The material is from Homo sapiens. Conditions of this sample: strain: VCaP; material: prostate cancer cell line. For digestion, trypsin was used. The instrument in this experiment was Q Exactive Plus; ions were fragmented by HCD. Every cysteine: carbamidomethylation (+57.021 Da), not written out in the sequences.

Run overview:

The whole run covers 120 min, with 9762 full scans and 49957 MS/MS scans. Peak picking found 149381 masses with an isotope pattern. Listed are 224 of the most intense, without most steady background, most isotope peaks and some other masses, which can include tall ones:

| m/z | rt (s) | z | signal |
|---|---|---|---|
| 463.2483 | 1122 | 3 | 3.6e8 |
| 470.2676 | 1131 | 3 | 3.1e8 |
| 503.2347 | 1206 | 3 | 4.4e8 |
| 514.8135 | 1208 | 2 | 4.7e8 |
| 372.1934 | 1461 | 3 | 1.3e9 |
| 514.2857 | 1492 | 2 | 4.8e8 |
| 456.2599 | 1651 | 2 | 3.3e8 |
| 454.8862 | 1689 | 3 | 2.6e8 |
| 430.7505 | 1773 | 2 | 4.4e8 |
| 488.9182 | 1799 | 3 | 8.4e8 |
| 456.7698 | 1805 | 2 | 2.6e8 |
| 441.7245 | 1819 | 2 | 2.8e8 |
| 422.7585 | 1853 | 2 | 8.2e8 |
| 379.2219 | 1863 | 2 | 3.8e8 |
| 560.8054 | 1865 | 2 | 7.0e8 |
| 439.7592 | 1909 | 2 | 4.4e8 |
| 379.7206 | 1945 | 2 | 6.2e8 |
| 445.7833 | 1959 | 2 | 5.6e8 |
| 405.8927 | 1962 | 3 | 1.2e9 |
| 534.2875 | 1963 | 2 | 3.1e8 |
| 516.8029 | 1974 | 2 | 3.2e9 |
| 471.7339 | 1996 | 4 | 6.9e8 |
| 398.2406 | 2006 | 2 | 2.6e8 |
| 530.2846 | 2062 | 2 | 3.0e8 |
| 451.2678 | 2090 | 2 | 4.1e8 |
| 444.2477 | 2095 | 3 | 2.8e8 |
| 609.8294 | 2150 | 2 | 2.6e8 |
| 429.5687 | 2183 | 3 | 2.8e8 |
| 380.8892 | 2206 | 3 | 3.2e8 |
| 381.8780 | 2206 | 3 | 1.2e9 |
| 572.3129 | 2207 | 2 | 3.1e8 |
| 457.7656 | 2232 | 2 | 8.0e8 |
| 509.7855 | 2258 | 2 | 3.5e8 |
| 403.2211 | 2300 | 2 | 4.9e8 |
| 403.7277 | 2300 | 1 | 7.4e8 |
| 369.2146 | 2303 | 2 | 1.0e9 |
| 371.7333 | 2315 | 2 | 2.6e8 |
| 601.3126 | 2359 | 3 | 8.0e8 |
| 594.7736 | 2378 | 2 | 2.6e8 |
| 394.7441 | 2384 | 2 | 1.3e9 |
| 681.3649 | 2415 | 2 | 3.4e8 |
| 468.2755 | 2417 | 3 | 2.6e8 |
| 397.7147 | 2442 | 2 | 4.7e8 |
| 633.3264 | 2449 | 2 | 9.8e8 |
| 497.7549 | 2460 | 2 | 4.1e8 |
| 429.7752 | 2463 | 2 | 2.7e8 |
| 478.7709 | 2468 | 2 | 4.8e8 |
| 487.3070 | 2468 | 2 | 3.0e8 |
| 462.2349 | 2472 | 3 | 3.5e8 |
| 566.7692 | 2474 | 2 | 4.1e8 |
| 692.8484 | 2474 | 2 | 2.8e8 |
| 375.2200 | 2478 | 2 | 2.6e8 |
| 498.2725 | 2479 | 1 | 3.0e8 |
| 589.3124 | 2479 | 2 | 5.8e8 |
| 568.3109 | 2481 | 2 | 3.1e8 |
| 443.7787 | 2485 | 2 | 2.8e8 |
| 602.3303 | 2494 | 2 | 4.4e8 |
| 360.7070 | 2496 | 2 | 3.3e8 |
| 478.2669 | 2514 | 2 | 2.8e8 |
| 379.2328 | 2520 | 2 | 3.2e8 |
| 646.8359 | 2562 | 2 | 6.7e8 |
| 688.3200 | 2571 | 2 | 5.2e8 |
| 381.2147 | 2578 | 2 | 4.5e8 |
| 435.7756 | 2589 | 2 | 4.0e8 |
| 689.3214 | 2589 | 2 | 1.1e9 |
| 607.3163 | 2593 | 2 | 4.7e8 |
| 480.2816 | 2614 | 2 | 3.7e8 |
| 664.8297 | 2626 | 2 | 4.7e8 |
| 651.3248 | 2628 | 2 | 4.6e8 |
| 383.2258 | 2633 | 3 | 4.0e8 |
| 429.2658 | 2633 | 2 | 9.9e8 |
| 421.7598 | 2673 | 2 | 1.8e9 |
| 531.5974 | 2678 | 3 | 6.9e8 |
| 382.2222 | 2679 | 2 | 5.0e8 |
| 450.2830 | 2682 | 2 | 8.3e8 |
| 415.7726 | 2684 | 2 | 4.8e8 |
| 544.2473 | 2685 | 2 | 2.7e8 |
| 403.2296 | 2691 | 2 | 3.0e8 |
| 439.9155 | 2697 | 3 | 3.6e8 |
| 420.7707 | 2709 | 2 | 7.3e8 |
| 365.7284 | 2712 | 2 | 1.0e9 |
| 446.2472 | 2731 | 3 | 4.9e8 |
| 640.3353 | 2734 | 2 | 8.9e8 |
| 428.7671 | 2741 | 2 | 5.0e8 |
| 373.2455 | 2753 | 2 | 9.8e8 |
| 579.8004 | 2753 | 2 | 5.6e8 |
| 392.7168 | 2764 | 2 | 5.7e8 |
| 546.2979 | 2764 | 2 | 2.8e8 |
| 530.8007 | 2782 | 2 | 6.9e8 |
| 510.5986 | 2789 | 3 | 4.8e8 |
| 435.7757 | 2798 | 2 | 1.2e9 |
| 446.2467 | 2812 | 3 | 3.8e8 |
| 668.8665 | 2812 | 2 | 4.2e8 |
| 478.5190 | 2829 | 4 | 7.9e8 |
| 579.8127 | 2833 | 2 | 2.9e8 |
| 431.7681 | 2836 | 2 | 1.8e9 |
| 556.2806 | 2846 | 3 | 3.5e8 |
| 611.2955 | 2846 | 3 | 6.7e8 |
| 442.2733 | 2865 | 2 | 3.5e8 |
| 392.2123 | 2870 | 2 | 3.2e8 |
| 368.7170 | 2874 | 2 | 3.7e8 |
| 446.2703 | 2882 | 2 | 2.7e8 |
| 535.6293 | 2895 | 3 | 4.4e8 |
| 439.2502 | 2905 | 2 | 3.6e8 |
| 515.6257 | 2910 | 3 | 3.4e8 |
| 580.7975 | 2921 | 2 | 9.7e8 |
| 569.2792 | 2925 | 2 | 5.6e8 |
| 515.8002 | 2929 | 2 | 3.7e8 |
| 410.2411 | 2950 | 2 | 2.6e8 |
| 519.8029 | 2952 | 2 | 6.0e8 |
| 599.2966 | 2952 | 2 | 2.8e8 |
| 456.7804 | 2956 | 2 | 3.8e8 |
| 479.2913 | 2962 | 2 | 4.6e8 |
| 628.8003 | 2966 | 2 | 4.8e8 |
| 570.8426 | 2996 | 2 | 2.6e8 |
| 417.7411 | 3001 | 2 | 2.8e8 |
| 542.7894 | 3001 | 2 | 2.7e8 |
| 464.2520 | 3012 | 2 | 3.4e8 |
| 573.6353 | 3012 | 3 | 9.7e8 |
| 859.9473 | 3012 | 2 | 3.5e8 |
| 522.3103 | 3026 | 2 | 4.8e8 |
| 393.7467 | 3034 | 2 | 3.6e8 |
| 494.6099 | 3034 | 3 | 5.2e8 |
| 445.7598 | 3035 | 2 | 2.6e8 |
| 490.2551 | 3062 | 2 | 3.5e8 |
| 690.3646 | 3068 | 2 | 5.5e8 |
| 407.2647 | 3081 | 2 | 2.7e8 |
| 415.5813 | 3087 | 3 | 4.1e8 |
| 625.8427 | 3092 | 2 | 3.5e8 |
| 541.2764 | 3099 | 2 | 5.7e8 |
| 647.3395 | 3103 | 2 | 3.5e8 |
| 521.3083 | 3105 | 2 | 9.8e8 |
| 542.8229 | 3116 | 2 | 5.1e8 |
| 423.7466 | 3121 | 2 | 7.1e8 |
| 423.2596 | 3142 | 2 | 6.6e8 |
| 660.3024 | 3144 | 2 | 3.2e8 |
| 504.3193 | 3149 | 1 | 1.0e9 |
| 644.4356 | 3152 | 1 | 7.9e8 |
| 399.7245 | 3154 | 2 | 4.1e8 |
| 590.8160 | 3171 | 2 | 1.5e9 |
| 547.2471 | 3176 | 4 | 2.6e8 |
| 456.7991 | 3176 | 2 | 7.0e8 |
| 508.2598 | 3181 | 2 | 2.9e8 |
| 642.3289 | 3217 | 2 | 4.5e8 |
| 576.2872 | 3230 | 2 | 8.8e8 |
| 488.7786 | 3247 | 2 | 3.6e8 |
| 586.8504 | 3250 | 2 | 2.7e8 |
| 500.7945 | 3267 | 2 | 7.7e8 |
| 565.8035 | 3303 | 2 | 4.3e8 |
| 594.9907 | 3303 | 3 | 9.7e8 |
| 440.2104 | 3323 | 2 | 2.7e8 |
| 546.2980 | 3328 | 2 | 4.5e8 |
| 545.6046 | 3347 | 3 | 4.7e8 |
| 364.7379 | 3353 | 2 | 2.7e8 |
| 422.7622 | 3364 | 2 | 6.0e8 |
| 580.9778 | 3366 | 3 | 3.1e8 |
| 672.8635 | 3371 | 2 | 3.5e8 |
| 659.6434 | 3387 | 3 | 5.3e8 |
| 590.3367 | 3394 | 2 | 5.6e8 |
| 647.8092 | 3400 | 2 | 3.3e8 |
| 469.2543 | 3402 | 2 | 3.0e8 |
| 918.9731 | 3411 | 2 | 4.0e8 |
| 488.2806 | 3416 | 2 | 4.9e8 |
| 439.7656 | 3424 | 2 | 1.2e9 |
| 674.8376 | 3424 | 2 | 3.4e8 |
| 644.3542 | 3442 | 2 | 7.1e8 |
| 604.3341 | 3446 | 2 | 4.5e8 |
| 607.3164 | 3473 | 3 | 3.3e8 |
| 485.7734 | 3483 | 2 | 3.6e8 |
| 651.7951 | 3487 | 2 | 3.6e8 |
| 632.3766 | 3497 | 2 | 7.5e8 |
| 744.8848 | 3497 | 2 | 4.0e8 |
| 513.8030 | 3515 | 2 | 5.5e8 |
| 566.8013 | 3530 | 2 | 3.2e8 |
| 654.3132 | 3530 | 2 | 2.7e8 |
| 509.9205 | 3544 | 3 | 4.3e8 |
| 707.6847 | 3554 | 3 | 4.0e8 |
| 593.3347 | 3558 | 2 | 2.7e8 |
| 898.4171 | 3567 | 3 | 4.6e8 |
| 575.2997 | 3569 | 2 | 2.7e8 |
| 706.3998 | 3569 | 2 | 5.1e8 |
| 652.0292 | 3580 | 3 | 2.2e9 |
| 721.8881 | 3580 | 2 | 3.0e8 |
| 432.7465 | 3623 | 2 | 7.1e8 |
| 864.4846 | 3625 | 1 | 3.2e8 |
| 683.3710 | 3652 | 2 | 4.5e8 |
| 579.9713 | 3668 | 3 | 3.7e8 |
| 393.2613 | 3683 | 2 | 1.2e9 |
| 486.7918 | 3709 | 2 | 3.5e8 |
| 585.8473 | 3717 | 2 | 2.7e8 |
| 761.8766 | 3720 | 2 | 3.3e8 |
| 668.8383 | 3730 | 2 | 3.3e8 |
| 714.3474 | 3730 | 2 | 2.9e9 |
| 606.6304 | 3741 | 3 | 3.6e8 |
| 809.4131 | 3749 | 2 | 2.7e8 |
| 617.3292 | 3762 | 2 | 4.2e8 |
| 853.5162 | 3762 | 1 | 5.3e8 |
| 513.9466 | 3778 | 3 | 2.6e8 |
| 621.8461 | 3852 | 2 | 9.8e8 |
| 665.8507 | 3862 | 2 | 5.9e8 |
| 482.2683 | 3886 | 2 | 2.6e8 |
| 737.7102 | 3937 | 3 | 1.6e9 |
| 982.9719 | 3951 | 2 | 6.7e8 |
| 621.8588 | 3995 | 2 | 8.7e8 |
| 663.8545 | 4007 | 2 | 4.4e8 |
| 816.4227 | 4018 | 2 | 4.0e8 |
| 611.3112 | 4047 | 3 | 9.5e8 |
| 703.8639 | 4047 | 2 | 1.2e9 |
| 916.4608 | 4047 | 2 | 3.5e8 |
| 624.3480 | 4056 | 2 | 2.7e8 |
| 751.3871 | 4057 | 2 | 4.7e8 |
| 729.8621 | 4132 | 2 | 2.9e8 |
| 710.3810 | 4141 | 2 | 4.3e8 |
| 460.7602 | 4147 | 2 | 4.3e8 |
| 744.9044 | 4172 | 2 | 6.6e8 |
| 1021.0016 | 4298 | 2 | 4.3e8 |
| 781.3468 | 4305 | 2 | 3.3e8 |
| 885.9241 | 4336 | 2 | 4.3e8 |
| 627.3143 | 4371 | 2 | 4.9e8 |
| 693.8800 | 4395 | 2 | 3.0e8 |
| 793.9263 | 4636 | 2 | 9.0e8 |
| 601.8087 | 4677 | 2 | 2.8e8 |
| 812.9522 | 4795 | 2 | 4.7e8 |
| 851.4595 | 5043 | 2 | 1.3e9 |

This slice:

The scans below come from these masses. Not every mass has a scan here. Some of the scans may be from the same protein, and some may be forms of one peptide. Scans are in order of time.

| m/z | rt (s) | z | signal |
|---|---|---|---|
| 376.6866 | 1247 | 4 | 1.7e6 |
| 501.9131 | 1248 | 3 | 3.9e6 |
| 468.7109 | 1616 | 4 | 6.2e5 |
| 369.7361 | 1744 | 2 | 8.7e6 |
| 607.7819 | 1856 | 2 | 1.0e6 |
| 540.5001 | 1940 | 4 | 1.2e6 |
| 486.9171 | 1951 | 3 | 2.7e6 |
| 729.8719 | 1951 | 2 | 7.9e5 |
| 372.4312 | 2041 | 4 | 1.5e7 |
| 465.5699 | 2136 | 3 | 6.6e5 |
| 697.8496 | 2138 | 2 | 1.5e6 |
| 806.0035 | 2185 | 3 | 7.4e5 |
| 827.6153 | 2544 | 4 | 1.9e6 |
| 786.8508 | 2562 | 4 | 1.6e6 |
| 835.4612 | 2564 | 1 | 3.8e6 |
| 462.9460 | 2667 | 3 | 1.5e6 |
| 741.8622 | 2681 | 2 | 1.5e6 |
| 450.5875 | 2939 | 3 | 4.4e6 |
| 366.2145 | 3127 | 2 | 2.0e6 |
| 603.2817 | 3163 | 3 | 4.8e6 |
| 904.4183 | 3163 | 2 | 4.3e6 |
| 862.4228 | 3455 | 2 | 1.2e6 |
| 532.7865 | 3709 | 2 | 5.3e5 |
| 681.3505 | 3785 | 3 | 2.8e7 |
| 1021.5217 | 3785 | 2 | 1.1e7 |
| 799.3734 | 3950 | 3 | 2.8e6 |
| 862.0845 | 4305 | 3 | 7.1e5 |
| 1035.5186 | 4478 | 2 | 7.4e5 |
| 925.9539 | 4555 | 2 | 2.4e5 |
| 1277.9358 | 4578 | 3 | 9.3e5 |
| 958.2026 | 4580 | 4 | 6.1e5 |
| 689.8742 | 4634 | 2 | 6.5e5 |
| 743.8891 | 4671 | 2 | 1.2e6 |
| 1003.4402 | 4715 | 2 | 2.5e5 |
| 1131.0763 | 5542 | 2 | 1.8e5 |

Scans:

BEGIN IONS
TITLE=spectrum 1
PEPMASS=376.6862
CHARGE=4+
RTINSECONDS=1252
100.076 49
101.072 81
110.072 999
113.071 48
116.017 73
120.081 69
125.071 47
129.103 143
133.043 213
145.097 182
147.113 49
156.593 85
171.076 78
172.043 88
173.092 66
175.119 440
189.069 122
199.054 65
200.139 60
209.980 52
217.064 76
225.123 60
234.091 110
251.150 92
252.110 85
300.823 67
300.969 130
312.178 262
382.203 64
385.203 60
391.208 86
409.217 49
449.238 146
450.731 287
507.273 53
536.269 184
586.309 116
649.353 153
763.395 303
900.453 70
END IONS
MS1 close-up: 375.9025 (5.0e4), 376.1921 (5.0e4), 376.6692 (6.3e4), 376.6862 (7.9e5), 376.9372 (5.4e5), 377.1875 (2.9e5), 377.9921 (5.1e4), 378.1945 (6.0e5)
Likeliest peptide: CTAGTLHNLSHHR, confident, 99%
Matched peaks: 110.072 immonium H | 133.043 a1 | 145.097 internal TA-CO | 156.593 y2++ | 173.092 internal TA | 175.119 y1 | 225.123 y3++ | 234.091 a2 | 251.150 internal LH | 252.110 internal HN | 300.823 y7+++ | 312.178 y2 | 382.203 y6++ | 391.208 y10+++ | 409.217 internal GTLH | 449.238 y3 | 450.731 y7++ | 507.273 y8++ | 536.269 y4 | 586.309 y10++ | 649.353 y5 | 763.395 y6 | 900.453 y7

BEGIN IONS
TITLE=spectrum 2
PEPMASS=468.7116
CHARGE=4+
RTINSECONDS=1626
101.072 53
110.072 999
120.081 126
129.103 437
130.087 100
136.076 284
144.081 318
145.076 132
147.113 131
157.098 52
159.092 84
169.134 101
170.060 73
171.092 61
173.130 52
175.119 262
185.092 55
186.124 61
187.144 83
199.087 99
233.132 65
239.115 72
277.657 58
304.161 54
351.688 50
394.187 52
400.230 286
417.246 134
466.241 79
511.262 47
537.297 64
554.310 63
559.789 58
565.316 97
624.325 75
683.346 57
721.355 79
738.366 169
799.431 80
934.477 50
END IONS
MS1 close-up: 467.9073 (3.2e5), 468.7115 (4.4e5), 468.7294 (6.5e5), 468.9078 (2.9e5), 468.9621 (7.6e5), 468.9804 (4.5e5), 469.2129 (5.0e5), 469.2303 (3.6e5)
Likeliest peptide: HTEM[+15.9949]IHNYM[+15.9949]EHLER, fairly confident, 90%
Matched peaks: 110.072 immonium H | 136.076 immonium Y | 175.119 y1 | 239.115 b2 | 277.657 y4++ | 304.161 y2 | 417.246 y3 | 554.310 y4 | 683.346 y5

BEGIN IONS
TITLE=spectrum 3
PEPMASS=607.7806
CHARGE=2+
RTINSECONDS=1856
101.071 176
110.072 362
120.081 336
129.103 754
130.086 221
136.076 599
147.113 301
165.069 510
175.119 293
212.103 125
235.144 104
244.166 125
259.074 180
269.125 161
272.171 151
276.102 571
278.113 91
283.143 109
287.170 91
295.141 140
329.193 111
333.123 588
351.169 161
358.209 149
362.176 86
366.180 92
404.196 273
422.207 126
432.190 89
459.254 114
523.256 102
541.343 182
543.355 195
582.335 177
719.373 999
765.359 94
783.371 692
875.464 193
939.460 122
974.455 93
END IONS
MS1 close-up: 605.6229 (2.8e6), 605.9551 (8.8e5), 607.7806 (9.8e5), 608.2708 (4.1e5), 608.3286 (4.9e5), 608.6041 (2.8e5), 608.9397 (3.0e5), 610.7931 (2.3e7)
Likeliest peptide: M[+15.9949]QGVPYTAGM[+15.9949]K, confident, 99%
Matched peaks: 101.071 immonium Q | 129.103 y1-H2O | 130.086 y1-NH3 | 136.076 immonium Y | 147.113 y1 | 212.103 b2-CH4SO | 259.074 b2-NH3 | 269.125 b3-CH4SO | 276.102 b2 | 287.170 y3-CH4SO | 333.123 b3 | 351.169 y3 | 358.209 y4-CH4SO | 404.196 y4-H2O | 422.207 y4 | 432.190 b4 | 459.254 y5-CH4SO | 523.256 y5 | 719.373 y7-CH4SO | 765.359 y7-H2O | 783.371 y7 | 875.464 y9-CH4SO | 939.460 y9

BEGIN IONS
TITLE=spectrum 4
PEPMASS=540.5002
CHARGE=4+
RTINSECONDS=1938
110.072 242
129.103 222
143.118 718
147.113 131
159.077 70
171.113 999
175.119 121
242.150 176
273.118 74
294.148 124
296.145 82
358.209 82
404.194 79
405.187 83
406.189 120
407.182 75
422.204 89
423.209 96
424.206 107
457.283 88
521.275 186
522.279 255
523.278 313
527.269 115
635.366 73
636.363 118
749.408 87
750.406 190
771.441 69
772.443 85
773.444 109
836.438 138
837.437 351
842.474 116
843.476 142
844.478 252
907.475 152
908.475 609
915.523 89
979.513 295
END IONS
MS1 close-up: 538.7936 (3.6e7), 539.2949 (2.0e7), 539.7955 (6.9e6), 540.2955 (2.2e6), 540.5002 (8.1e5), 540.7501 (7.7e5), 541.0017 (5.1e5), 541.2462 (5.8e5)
Likeliest peptide: unidentified

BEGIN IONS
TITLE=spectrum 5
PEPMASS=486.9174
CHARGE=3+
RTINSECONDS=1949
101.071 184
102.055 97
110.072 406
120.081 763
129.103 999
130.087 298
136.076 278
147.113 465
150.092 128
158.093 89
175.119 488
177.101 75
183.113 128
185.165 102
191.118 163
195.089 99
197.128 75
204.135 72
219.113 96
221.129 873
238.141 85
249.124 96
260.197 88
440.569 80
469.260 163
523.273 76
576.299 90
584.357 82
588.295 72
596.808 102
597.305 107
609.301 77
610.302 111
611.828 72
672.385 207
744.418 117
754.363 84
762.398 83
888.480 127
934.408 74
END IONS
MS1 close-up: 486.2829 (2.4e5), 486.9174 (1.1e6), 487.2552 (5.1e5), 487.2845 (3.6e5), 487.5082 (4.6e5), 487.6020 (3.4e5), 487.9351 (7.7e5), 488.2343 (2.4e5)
Likeliest peptide: TFQGHTNEVNAIK, fairly confident, 90%
Matched peaks: 101.071 immonium Q | 102.055 immonium E | 110.072 immonium H | 120.081 immonium F | 129.103 y1-H2O | 130.087 y1-NH3 | 147.113 y1 | 195.089 internal GH | 221.129 a2 | 249.124 b2 | 260.197 y2 | 596.808 y11-H2O++ | 597.305 y11-NH3++ | 888.480 y8

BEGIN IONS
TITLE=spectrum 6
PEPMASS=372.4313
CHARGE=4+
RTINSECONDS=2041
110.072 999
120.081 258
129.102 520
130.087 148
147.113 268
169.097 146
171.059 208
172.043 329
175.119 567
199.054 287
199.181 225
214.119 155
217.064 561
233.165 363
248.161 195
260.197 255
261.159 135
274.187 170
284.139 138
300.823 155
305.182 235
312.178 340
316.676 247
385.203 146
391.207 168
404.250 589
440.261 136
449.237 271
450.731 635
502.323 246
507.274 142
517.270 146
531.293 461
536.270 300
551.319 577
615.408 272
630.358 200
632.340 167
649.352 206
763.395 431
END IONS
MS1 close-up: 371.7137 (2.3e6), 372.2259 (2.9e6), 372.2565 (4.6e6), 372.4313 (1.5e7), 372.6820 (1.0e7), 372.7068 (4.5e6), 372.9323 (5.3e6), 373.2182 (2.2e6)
Likeliest peptide: not identified

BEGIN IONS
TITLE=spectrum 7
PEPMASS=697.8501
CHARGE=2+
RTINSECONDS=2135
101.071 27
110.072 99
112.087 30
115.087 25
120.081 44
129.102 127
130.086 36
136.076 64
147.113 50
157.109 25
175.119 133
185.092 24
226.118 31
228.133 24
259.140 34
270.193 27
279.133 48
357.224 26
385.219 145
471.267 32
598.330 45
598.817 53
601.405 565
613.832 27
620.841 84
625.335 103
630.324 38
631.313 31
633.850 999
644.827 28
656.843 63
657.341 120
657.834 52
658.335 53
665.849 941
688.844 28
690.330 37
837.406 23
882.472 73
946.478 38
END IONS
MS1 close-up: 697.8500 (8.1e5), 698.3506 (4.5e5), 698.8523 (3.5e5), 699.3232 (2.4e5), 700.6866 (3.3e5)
Likeliest peptide: RLDLM[+15.9949]M[+15.9949]NVNTR, fairly confident, 90%
Matched peaks: 112.087 immonium R-NH3 | 157.109 y1-H2O | 175.119 y1 | 259.140 y2-NH3 | 270.193 b2 | 357.224 a3 | 385.219 b3 | 471.267 y4-H2O | 665.849 prec-CH4SO++ | 688.844 prec-H2O++ | 946.478 y8-CH4SO

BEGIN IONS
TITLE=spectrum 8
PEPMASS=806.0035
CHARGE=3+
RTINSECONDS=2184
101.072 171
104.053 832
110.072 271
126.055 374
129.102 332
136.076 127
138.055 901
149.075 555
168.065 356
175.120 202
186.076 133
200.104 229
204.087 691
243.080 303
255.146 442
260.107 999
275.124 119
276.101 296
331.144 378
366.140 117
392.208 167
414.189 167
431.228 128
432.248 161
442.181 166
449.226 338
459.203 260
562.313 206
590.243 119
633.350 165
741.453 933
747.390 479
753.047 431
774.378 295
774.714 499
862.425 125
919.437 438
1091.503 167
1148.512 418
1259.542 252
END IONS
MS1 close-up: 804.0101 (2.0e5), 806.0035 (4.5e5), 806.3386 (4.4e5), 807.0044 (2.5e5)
Likeliest peptide: MQAQMQM[+15.9949]QM[+15.9949]QGGDGDGGALGHHV, leaning, 80%; else MQAQM[+15.9949]QM[+15.9949]QMQGGDGDGGALGHHV, doubtful, 10%; else MQAQM[+15.9949]QMQM[+15.9949]QGGDGDGGALGHHV, doubtful, 10%
Matched peaks (top candidate): 101.072 immonium Q | 104.053 immonium M | 110.072 immonium H | 200.104 internal QA | 243.080 b2-NH3 | 255.146 y2 | 260.107 b2 | 275.124 internal HH | 276.101 internal QM[+15.9949] | 331.144 b3 | 392.208 y3 | 442.181 b4-NH3 | 449.226 y4 | 459.203 b4 | 562.313 y5 | 590.243 b5 | 633.350 y6 | 747.390 y8 | 862.425 y9 | 919.437 y10 | 1148.512 y13 | 1259.542 y14-NH3

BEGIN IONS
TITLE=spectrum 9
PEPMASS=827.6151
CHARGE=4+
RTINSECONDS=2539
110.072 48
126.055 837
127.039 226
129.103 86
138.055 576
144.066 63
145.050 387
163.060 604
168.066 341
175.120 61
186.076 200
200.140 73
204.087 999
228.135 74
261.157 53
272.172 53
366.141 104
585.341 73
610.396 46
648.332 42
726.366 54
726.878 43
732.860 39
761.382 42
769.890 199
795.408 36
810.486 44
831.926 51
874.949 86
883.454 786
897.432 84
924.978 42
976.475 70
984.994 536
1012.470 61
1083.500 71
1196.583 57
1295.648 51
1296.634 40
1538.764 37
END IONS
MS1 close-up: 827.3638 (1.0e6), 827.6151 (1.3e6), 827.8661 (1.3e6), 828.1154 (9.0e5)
Likeliest peptide: N[+1540.5285]ISGVVLADHSGAFHNK with an M+1 precursor, fairly confident, 90%
Matched peaks: 110.072 immonium H | 129.103 y1-H2O | 138.055 HexNAc fragment oxonium | 144.066 HexNAc fragment oxonium | 168.066 HexNAc-2H2O oxonium | 186.076 HexNAc-H2O oxonium | 200.140 a2 | 204.087 HexNAc oxonium | 228.135 b2 | 261.157 y2 | 366.141 HexHexNAc oxonium | 648.332 y12++ | 726.366 y14++ | 761.382 y15-NH3++ | 769.890 y15++ | 883.454 Y0++ | 897.432 y8 | 984.994 Y1++ | 1012.470 y9 | 1083.500 y10 | 1196.583 y11 | 1295.648 y12 | 1538.764 y15

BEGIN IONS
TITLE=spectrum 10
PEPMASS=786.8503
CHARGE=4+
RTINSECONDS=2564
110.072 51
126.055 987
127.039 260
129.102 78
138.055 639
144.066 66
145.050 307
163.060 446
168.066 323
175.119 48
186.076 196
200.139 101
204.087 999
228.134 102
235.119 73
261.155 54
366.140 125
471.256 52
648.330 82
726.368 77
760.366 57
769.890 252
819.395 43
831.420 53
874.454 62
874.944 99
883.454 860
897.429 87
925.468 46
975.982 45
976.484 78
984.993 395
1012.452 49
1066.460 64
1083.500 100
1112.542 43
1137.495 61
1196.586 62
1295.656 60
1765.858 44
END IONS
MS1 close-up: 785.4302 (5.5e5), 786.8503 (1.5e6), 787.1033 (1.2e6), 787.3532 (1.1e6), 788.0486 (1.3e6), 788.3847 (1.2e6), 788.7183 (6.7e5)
Likeliest peptide: N[+1378.4757]ISGVVLADHSGAFHNK, fairly confident, 90%
Matched peaks: 110.072 immonium H | 129.102 y1-H2O | 138.055 HexNAc fragment oxonium | 144.066 HexNAc fragment oxonium | 168.066 HexNAc-2H2O oxonium | 186.076 HexNAc-H2O oxonium | 200.139 a2 | 204.087 HexNAc oxonium | 228.134 b2 | 261.155 y2 | 366.140 HexHexNAc oxonium | 471.256 b5 | 648.330 y12++ | 726.368 y14++ | 760.366 y7 | 769.890 y15++ | 883.454 Y0++ | 897.429 y8 | 984.993 Y1++ | 1012.452 y9 | 1066.460 y10-NH3 | 1083.500 y10 | 1196.586 y11 | 1295.656 y12

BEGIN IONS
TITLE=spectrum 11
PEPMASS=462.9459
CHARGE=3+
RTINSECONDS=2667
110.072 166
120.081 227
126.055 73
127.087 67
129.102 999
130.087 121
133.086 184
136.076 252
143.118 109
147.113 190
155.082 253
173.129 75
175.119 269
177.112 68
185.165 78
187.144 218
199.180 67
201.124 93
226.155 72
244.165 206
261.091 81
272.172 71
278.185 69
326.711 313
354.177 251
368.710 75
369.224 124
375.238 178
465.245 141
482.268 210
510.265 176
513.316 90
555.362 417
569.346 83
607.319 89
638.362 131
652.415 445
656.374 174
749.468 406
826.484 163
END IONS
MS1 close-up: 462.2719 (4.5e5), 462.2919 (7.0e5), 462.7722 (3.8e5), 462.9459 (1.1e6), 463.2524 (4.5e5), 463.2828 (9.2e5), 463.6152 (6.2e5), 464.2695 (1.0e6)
Likeliest peptide: KGGD[-18.0106]GIKPPPIIGR, doubtful, 35%
Matched peaks: 175.119 y1 | 278.185 y5++ | 326.711 y6++ | 375.238 y7++ | 510.265 b6 | 555.362 y5 | 569.346 b12-H2O++ | 638.362 b7 | 652.415 y6 | 749.468 y7

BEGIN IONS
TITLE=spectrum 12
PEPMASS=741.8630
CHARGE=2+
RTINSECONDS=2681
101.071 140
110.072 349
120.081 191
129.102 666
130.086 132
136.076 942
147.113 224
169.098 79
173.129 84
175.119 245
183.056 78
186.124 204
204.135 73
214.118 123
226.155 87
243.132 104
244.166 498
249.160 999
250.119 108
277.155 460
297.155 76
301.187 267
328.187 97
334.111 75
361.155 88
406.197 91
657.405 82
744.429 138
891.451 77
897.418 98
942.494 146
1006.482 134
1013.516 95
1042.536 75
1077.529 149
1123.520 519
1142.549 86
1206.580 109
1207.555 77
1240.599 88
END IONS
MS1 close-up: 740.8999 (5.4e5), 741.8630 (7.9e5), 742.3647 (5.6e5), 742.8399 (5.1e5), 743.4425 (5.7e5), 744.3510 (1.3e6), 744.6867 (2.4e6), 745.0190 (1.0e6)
Likeliest peptide: YLEAN[+0.9840]M[+15.9949]TQSALPK, confident, 99%
Matched peaks: 101.071 immonium Q | 129.102 y1-H2O | 130.086 y1-NH3 | 136.076 immonium Y | 147.113 y1 | 226.155 y2-H2O | 243.132 internal LE | 244.166 y2 | 249.160 a2 | 277.155 b2 | 406.197 b3 | 744.429 y7 | 891.451 y8 | 942.494 y9-CH4SO | 1006.482 y9 | 1077.529 y10 | 1206.580 y11

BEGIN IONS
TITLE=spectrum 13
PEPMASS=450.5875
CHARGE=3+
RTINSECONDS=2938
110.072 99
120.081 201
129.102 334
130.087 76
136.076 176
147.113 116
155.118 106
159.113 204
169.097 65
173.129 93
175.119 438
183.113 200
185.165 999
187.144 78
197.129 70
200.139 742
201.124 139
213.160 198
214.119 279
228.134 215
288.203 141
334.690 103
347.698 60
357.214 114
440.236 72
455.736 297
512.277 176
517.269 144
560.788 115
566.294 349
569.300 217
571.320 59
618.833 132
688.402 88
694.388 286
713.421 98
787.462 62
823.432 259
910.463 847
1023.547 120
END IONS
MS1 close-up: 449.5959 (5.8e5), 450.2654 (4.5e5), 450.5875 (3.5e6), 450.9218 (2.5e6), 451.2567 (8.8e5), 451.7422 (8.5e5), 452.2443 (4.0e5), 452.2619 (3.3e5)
Likeliest peptide: LVNLSEKDYIR, confident, 99%
Matched peaks: 136.076 immonium Y | 173.129 internal LS-CO | 175.119 y1 | 183.113 internal LS-H2O | 185.165 a2 | 200.139 internal NL-CO | 201.124 internal LS | 213.160 b2 | 214.119 internal VN | 228.134 internal NL | 288.203 y2 | 347.698 y5++ | 455.736 y7++ | 512.277 y8++ | 560.788 y9-NH3++ | 566.294 y4 | 569.300 y9++ | 618.833 y10++ | 694.388 y5 | 823.432 y6 | 910.463 y7 | 1023.547 y8

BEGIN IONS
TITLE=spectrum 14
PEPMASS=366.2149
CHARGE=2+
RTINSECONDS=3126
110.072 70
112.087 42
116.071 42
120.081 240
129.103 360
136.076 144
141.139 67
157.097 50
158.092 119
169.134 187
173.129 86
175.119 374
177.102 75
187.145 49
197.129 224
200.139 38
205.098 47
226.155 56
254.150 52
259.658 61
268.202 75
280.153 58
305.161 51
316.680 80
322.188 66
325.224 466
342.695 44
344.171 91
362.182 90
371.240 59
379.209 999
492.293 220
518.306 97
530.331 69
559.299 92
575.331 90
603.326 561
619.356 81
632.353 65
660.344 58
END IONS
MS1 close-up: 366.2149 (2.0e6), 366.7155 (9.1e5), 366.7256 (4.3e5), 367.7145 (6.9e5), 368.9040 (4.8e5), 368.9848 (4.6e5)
Likeliest peptide: GVT[-18.0106]LGFR, fairly confident, 90%
Matched peaks: 112.087 immonium R-NH3 | 120.081 immonium F | 129.103 a2 | 157.097 b2 | 158.092 y1-NH3 | 169.134 internal T[-18.0106]L-CO | 175.119 y1 | 177.102 internal GF-CO | 197.129 internal T[-18.0106]L | 205.098 internal GF | 254.150 internal T[-18.0106]LG | 305.161 y2-NH3 | 322.188 y2 | 362.182 y3-NH3 | 379.209 y3 | 492.293 y4 | 575.331 y5

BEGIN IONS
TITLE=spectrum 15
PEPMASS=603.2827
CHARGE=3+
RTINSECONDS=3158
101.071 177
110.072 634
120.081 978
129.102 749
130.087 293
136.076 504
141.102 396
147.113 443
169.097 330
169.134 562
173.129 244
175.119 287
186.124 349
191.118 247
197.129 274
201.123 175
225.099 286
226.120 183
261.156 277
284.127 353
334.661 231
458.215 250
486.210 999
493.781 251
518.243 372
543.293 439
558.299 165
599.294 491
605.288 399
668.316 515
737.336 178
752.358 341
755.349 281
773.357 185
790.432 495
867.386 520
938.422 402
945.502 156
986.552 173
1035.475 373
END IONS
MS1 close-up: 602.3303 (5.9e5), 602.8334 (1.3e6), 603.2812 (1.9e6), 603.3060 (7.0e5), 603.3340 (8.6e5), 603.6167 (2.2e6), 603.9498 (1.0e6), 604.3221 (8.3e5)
Likeliest peptide: HSGGFLSSPADFSQENK, confident, 99%
Matched peaks: 101.071 immonium Q | 110.072 immonium H | 120.081 immonium F | 129.102 y1-H2O | 130.087 y1-NH3 | 141.102 internal PA-CO | 147.113 y1 | 169.097 internal PA | 173.129 internal LS-CO | 201.123 internal LS | 225.099 b2 | 261.156 y2 | 334.661 b7-H2O++ | 458.215 a5 | 486.210 b5 | 518.243 y9++ | 599.294 b6 | 605.288 y5 | 668.316 b7-H2O | 752.358 y6 | 755.349 b8-H2O | 773.357 b8 | 867.386 y7 | 938.422 y8 | 1035.475 y9

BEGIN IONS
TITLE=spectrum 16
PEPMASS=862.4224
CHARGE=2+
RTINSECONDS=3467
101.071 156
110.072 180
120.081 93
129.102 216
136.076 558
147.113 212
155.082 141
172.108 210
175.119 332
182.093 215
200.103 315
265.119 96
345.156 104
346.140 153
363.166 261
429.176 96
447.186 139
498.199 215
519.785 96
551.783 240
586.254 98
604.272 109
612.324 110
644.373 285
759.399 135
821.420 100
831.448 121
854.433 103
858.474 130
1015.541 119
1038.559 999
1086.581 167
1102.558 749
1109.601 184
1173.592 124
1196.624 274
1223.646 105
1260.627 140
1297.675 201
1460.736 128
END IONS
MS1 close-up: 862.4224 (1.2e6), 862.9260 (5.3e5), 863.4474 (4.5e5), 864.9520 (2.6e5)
Likeliest peptide: QAYTSAPM[+15.9949]VDNELLR, confident, 99%
Matched peaks: 101.071 a1 | 136.076 immonium Y | 172.108 a2 | 175.119 y1 | 182.093 b2-H2O | 200.103 b2 | 265.119 internal YT | 345.156 b3-H2O | 346.140 b3-NH3 | 363.166 b3 | 447.186 b4-NH3 | 519.785 y9-CH4SO++ | 551.783 y9++ | 604.272 b6-H2O | 644.373 y5 | 759.399 y6 | 858.474 y7 | 1038.559 y9-CH4SO | 1102.558 y9 | 1109.601 y10-CH4SO | 1173.592 y10 | 1196.624 y11-CH4SO | 1260.627 y11 | 1297.675 y12-CH4SO | 1460.736 y13-CH4SO

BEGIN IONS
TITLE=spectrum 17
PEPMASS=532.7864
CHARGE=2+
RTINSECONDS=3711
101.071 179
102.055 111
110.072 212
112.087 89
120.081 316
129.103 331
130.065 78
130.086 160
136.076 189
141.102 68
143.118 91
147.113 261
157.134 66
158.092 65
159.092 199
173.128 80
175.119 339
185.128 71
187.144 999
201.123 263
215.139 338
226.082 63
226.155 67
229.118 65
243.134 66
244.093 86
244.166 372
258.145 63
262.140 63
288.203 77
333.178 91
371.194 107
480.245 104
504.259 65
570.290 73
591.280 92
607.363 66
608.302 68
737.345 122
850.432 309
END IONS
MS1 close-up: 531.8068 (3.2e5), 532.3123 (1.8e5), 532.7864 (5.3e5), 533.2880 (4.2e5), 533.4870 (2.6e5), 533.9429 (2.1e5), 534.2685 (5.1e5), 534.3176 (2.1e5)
Likeliest peptide: TLLEQFADK, confident, 99%
Matched peaks: 101.071 immonium Q | 102.055 immonium E | 120.081 immonium F | 129.103 y1-H2O | 130.086 y1-NH3 | 147.113 y1 | 187.144 a2 | 215.139 b2 | 243.134 internal LE | 262.140 y2 | 333.178 y3 | 371.194 internal LEQ | 480.245 y4 | 591.280 y5-NH3 | 608.302 y5 | 737.345 y6 | 850.432 y7

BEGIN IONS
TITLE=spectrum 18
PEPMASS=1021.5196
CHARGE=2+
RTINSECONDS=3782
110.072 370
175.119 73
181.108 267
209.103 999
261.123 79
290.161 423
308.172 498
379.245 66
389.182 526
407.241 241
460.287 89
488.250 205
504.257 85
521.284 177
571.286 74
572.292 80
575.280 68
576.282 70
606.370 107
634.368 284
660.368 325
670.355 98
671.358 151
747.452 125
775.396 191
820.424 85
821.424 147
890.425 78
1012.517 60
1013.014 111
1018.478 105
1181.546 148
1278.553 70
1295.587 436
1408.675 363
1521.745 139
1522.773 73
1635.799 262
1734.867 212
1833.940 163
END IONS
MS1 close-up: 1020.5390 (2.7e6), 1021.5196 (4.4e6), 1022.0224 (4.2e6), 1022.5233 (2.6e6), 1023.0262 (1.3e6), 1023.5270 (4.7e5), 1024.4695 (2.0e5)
Likeliest peptide: HAVVNLINYQDDAELATR, confident, 99%
Matched peaks: 110.072 immonium H | 175.119 y1 | 181.108 a2 | 209.103 b2 | 290.161 b3-H2O | 308.172 b3 | 379.245 a4 | 407.241 b4 | 460.287 y4 | 504.257 b5-NH3 | 521.284 b5 | 606.370 a6 | 634.368 b6 | 660.368 y6 | 747.452 b7 | 775.396 y7 | 890.425 y8 | 1012.517 prec-H2O++ | 1013.014 prec-NH3++ | 1018.478 y9 | 1181.546 y10 | 1278.553 y11-NH3 | 1295.587 y11 | 1408.675 y12 | 1521.745 y13 | 1635.799 y14 | 1734.867 y15 | 1833.940 y16

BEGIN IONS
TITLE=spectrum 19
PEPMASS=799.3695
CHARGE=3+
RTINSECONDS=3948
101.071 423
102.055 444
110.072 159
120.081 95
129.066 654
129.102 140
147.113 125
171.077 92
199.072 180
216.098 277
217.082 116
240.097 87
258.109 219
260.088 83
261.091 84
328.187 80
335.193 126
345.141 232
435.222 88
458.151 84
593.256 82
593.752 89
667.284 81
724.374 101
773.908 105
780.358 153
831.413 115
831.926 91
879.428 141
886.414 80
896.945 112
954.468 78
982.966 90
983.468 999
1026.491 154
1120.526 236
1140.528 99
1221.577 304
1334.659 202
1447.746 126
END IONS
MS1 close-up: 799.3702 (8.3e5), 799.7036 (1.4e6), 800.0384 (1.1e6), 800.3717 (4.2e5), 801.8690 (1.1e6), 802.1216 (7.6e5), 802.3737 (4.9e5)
Likeliest peptide: GAESSGDMDVLLTHPSFTSESTK, confident, 99%
Matched peaks: 101.071 a2 | 102.055 immonium E | 110.072 immonium H | 120.081 immonium F | 129.066 b2 | 129.102 y1-H2O | 147.113 y1 | 199.072 internal ES-H2O | 217.082 internal ES | 240.097 b3-H2O | 258.109 b3 | 260.088 internal SGD | 328.187 internal DVL | 335.193 y3 | 345.141 b4 | 724.374 y13++ | 773.908 y14++ | 780.358 y22+++ | 886.414 y8 | 896.945 y16++ | 982.966 y18++ | 983.468 y9 | 1026.491 y19++ | 1120.526 y10 | 1221.577 y11 | 1334.659 y12 | 1447.746 y13

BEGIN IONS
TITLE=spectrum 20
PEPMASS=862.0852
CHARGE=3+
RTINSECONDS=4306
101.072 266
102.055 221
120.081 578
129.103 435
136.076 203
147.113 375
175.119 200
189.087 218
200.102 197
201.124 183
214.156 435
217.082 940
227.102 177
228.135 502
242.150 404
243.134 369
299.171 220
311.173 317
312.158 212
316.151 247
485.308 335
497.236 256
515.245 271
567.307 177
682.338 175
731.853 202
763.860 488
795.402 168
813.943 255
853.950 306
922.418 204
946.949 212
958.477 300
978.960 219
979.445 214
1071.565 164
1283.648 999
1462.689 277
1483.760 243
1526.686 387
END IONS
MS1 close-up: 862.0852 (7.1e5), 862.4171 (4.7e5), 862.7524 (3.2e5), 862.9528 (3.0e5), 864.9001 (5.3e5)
Likeliest peptide: SEVQAIIESTPELDM[+15.9949]DKDLSGYK, fairly confident, 90%
Matched peaks: 101.072 immonium Q | 102.055 immonium E | 129.103 y1-H2O | 136.076 immonium Y | 147.113 y1 | 189.087 a2 | 217.082 b2 | 299.171 internal VQA | 316.151 b3 | 497.236 b5-H2O | 515.245 b5 | 567.307 y5 | 682.338 y6 | 731.853 y13-CH4SO++ | 763.860 y13++ | 922.418 y16++ | 978.960 y17++

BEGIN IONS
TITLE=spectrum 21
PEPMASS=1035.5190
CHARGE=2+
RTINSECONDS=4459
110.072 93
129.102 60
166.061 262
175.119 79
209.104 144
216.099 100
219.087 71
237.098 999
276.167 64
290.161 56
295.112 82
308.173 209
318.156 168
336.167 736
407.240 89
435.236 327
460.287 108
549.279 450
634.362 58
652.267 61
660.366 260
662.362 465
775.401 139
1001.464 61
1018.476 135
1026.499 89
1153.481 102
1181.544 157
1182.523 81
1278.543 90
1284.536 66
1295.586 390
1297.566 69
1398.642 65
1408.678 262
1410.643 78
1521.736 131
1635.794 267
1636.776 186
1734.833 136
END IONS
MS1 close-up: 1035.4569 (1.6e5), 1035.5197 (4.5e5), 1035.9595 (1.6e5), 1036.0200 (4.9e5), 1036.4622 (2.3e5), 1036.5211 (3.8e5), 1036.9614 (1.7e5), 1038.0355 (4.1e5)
Compared with scan 18, this peptide measures about 28.00 Da heavier. Recurring here: that scan's y4, y6, y7, y9, y10, y11, y12 and y14. Shifted by that mass: that scan's b2 to 237.098, b3 to 336.167, b4 to 435.236, b5 to 549.279, b6 to 662.362.
Likeliest peptide: [+27.9949]-HAVVNLINYQDDAELATR, fairly confident, 90%
Matched peaks: 110.072 immonium H | 166.061 b1 | 175.119 y1 | 209.104 a2 | 219.087 b2-H2O | 237.098 b2 | 276.167 y2 | 308.173 a3 | 318.156 b3-H2O | 336.167 b3 | 407.240 a4 | 435.236 b4 | 460.287 y4 | 549.279 b5 | 660.366 y6 | 662.362 b6 | 775.401 y7 | 1001.464 y9-NH3 | 1018.476 y9 | 1181.544 y10 | 1295.586 y11 | 1408.678 y12 | 1635.794 y14

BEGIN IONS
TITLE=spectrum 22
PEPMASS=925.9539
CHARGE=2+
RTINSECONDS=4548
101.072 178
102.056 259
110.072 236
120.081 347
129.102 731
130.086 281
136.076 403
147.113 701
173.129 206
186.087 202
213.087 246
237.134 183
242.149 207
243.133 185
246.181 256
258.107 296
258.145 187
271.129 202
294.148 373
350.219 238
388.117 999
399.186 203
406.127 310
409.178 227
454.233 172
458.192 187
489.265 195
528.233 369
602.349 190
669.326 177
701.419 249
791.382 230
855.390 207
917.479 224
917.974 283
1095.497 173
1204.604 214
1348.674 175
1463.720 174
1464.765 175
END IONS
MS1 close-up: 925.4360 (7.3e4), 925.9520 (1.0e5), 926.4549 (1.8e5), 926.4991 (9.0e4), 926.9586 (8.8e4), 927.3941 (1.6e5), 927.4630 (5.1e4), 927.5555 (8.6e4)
Likeliest peptide: EEM[+15.9949]LQM[+15.9949]QDIVLNEVK, confident, 99%
Matched peaks: 101.072 immonium Q | 102.056 a1 | 129.102 y1-H2O | 130.086 y1-NH3 | 147.113 y1 | 246.181 y2 | 388.117 b3-H2O | 406.127 b3 | 489.265 y4 | 602.349 y5 | 701.419 y6

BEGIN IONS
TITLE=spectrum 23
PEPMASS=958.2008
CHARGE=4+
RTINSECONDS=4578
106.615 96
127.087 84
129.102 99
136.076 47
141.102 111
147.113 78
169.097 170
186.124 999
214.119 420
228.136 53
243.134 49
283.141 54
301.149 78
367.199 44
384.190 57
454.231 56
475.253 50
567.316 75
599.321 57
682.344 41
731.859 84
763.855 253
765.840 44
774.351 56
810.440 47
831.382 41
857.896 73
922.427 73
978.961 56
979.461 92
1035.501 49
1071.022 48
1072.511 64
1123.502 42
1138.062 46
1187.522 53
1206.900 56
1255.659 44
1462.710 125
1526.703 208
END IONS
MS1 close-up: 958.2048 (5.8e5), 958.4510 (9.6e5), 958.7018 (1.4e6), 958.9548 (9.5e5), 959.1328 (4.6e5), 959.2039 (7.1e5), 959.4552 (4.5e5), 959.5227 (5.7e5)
Against scan 20, this peptide measures about 1245.54 Da heavier. Shared peaks include that scan's y1, y5, y6, y13++, y16++ and y17++.
Likeliest peptide: NVSTGSAENEEKSEVQAIIESTPELDM[+15.9949]DKDLSGYK, fairly confident, 90%
Matched peaks: 129.102 y1-H2O | 136.076 immonium Y | 147.113 y1 | 186.124 a2 | 214.119 b2 | 228.136 internal VQ | 243.134 internal IE | 283.141 b3-H2O | 301.149 b3 | 367.199 y3 | 384.190 b4-H2O | 454.231 y4 | 567.316 y5 | 682.344 y6 | 731.859 y13-CH4SO++ | 763.855 y13++ | 810.440 y7 | 857.896 y15++ | 922.427 y16++ | 978.961 y17++ | 979.461 y17++ M+1 | 1035.501 y18++ | 1071.022 y19++ | 1072.511 y9 | 1187.522 y10 | 1462.710 y13-CH4SO | 1526.703 y13

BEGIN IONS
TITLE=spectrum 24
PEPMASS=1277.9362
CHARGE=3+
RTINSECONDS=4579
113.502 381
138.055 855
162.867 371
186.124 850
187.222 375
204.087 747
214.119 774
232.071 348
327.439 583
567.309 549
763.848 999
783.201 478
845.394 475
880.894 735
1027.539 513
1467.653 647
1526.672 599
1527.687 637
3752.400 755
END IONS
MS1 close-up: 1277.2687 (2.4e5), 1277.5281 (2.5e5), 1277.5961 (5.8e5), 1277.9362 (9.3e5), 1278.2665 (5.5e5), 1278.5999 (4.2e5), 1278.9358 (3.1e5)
Likeliest peptide: NVSTGSAENEEKSEVQAIIESTPELDM[+15.9949]DKDLSGYK with an M+2 precursor, tentative, 60%
Matched peaks: 186.124 a2 | 214.119 b2 | 567.309 y5 | 763.848 y13++ | 880.894 b17++ | 1526.672 y13 | 1527.687 y13 M+1

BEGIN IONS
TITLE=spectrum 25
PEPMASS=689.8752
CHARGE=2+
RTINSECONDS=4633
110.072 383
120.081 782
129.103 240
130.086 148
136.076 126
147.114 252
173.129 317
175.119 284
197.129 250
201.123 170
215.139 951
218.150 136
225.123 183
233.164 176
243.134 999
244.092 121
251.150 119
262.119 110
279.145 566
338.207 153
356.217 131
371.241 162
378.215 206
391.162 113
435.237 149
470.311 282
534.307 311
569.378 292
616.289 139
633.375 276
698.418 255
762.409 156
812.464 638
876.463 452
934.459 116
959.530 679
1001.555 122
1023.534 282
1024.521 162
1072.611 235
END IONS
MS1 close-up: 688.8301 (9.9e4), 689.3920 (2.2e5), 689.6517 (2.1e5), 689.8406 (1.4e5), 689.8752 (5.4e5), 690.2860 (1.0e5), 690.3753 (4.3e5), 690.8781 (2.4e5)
Likeliest peptide: ELLFNEVVIM[+15.9949]R, confident, 99%
Matched peaks: 120.081 immonium F | 175.119 y1 | 215.139 a2 | 225.123 b2-H2O | 243.134 b2 | 244.092 internal NE | 262.119 internal FN | 338.207 b3-H2O | 356.217 b3 | 371.241 y3-CH4SO | 391.162 internal FNE | 435.237 y3 | 470.311 y4-CH4SO | 534.307 y4 | 569.378 y5-CH4SO | 633.375 y5 | 698.418 y6-CH4SO | 762.409 y6 | 812.464 y7-CH4SO | 876.463 y7 | 959.530 y8-CH4SO | 1023.534 y8 | 1072.611 y9-CH4SO

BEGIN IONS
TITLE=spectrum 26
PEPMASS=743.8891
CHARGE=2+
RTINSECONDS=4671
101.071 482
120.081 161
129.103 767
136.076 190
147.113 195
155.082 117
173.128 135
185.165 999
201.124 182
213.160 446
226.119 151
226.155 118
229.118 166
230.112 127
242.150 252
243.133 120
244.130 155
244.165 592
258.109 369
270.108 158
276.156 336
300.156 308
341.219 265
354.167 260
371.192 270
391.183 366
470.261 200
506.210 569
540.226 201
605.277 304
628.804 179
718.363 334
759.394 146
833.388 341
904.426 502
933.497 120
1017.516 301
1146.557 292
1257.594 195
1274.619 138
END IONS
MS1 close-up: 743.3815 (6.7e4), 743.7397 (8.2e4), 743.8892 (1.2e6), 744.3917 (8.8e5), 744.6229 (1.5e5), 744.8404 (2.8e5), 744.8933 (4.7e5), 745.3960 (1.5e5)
Likeliest peptide: VLQELADLVDDKE, confident, 99%
Matched peaks: 101.071 immonium Q | 185.165 a2 | 201.124 internal DL-CO | 213.160 b2 | 229.118 internal DL | 230.112 internal QE-CO | 242.150 internal LQ | 243.133 internal EL | 244.130 internal DK | 258.109 internal QE | 276.156 y2 | 300.156 internal LAD | 341.219 b3 | 371.192 internal LQE | 391.183 y3 | 470.261 b4 | 506.210 y4 | 605.277 y5 | 628.804 y11-H2O++ | 718.363 y6 | 833.388 y7 | 904.426 y8 | 1017.516 y9 | 1146.557 y10 | 1257.594 y11-NH3 | 1274.619 y11

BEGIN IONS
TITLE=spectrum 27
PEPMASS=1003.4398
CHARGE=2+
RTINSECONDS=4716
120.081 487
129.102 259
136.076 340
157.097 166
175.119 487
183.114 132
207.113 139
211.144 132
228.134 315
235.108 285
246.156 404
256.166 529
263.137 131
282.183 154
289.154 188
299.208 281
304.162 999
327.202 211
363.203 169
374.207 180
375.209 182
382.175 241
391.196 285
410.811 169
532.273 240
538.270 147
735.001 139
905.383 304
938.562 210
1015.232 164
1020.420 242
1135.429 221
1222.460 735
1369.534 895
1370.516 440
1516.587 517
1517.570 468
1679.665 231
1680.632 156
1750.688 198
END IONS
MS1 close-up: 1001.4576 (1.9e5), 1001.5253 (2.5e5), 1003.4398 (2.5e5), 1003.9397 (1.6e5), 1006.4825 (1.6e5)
Likeliest peptide: VGVAYFFSDDEEDLDER, confident, 99%
Matched peaks: 120.081 immonium F | 129.102 a2 | 136.076 immonium Y | 157.097 b2 | 175.119 y1 | 207.113 internal AY-CO | 228.134 internal GVA | 235.108 internal AY | 256.166 b3 | 299.208 a4 | 304.162 y2 | 327.202 b4 | 382.175 internal AYF | 391.196 internal GVAY | 532.273 y4 | 905.383 y7 | 1020.420 y8 | 1135.429 y9 | 1222.460 y10 | 1369.534 y11 | 1516.587 y12 | 1679.665 y13 | 1750.688 y14

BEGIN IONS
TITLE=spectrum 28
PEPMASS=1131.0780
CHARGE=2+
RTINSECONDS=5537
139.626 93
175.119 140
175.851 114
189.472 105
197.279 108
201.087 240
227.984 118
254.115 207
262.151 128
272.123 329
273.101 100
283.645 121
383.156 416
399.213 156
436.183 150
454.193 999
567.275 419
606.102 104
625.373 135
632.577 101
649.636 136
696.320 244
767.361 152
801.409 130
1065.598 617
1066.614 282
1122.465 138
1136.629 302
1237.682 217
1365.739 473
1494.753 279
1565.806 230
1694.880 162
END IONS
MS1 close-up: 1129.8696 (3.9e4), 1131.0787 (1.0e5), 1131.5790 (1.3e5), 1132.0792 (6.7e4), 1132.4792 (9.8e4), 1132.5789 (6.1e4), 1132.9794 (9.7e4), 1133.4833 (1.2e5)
Likeliest peptide: EAAE[-18.0106]AIEAEGATAPLTELLHSR, leaning, 80%
Matched peaks: 175.119 y1 | 201.087 b2 | 254.115 b3-H2O | 262.151 y2 | 272.123 b3 | 383.156 b4 | 399.213 y3 | 436.183 b5-H2O | 454.193 b5 | 567.275 b6 | 625.373 y5 | 696.320 b7 | 767.361 b8 | 1065.598 y9 | 1136.629 y10 | 1237.682 y11 | 1365.739 y13 | 1565.806 y15 | 1694.880 y16

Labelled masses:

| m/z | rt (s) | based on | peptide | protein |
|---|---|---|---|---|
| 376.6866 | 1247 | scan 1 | CTAGTLHNLSHHR | CTNNB1 |
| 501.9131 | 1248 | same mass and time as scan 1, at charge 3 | CTAGTLHNLSHHR | CTNNB1 |
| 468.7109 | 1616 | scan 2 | HTEM[+15.9949]IHNYM[+15.9949]EHLER | SPAG9 |
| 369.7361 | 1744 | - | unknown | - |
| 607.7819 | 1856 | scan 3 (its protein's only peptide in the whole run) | M[+15.9949]QGVPYTAGM[+15.9949]K | ESRP2 (rests on one peptide) |
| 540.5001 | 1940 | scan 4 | unknown | - |
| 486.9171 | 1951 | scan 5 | TFQGHTNEVNAIK | TBL1XR1 (or a close relative) |
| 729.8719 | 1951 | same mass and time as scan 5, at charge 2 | TFQGHTNEVNAIK | TBL1XR1 (or a close relative) |
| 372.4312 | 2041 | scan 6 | unknown | - |
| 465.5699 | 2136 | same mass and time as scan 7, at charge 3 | RLDLM[+15.9949]M[+15.9949]NVNTR | HSDL2 |
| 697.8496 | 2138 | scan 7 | RLDLM[+15.9949]M[+15.9949]NVNTR | HSDL2 |
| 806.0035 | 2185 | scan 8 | MQAQMQM[+15.9949]QM[+15.9949]QGGDGDGGALGHHV (site uncertain) | SEPTIN2 |
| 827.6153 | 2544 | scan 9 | N[+1540.5285]ISGVVLADHSGAFHNK with an M+1 precursor | NCSTN |
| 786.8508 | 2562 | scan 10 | N[+1378.4757]ISGVVLADHSGAFHNK | NCSTN |
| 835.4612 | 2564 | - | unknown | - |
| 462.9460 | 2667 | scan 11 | KGGD[-18.0106]GIKPPPIIGR (only a guess) | OLA1, if the peptide is right |
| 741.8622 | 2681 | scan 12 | YLEAN[+0.9840]M[+15.9949]TQSALPK | OLA1 |
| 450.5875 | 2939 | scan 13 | LVNLSEKDYIR | OLA1 |
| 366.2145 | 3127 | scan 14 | GVT[-18.0106]LGFR | RPL9 |
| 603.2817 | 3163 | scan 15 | HSGGFLSSPADFSQENK | KDM3B |
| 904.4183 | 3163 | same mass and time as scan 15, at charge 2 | HSGGFLSSPADFSQENK | KDM3B |
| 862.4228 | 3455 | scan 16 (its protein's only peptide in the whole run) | QAYTSAPM[+15.9949]VDNELLR | ZC3H13 (rests on one peptide) |
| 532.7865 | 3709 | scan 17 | TLLEQFADK | USP28 (or a close relative) |
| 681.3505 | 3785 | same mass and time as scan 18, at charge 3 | HAVVNLINYQDDAELATR | CTNNB1 |
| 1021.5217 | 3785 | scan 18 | HAVVNLINYQDDAELATR | CTNNB1 |
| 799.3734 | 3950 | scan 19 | GAESSGDMDVLLTHPSFTSESTK | POLB |
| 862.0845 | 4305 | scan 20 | SEVQAIIESTPELDM[+15.9949]DKDLSGYK | SPAG9 |
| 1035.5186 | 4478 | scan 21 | [+27.9949]-HAVVNLINYQDDAELATR | CTNNB1 |
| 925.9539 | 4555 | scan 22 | EEM[+15.9949]LQM[+15.9949]QDIVLNEVK | POLB |
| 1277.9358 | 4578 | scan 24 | NVSTGSAENEEKSEVQAIIESTPELDM[+15.9949]DKDLSGYK with an M+2 precursor (uncertain) | SPAG9, if the peptide is right |
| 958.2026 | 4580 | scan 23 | NVSTGSAENEEKSEVQAIIESTPELDM[+15.9949]DKDLSGYK | SPAG9 |
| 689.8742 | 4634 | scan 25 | ELLFNEVVIM[+15.9949]R | PAK4 (or a close relative) |
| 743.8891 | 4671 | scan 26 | VLQELADLVDDKE | LRATD1 |
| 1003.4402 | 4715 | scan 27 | VGVAYFFSDDEEDLDER | LRATD1 |
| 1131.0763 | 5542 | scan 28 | EAAE[-18.0106]AIEAEGATAPLTELLHSR (uncertain) | CTNNB1, if the peptide is right |

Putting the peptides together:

- Scans 1, 18 and 21: 2 peptides of Catenin beta-1 (CTNNB1, P35222). These scans cover residues 134-151 and 213-225 of its 781 residues. Scan 28 may belong here too.
- Scans 2, 20 and 23: 3 peptides of C-Jun-amino-terminal kinase-interacting protein 4 (SPAG9, O60271). These scans cover residues 163-176 and 327-361 of its 1321 residues. Scan 24 may belong here too.
- Scans 12 and 13: 2 peptides of Obg-like ATPase 1 (OLA1, Q9NTK5). These scans cover residues 228-238 and 282-294 of its 396 residues. Scan 11 may belong here too.
- Scans 19 and 22: 2 peptides of DNA polymerase beta (POLB, P06746). These scans cover residues 153-167 and 184-206 of its 335 residues.
- Scans 26 and 27: 2 peptides of Protein LRATD1 (LRATD1, Q96KN4). These scans cover residues 31-47 and 280-292 of its 292 residues.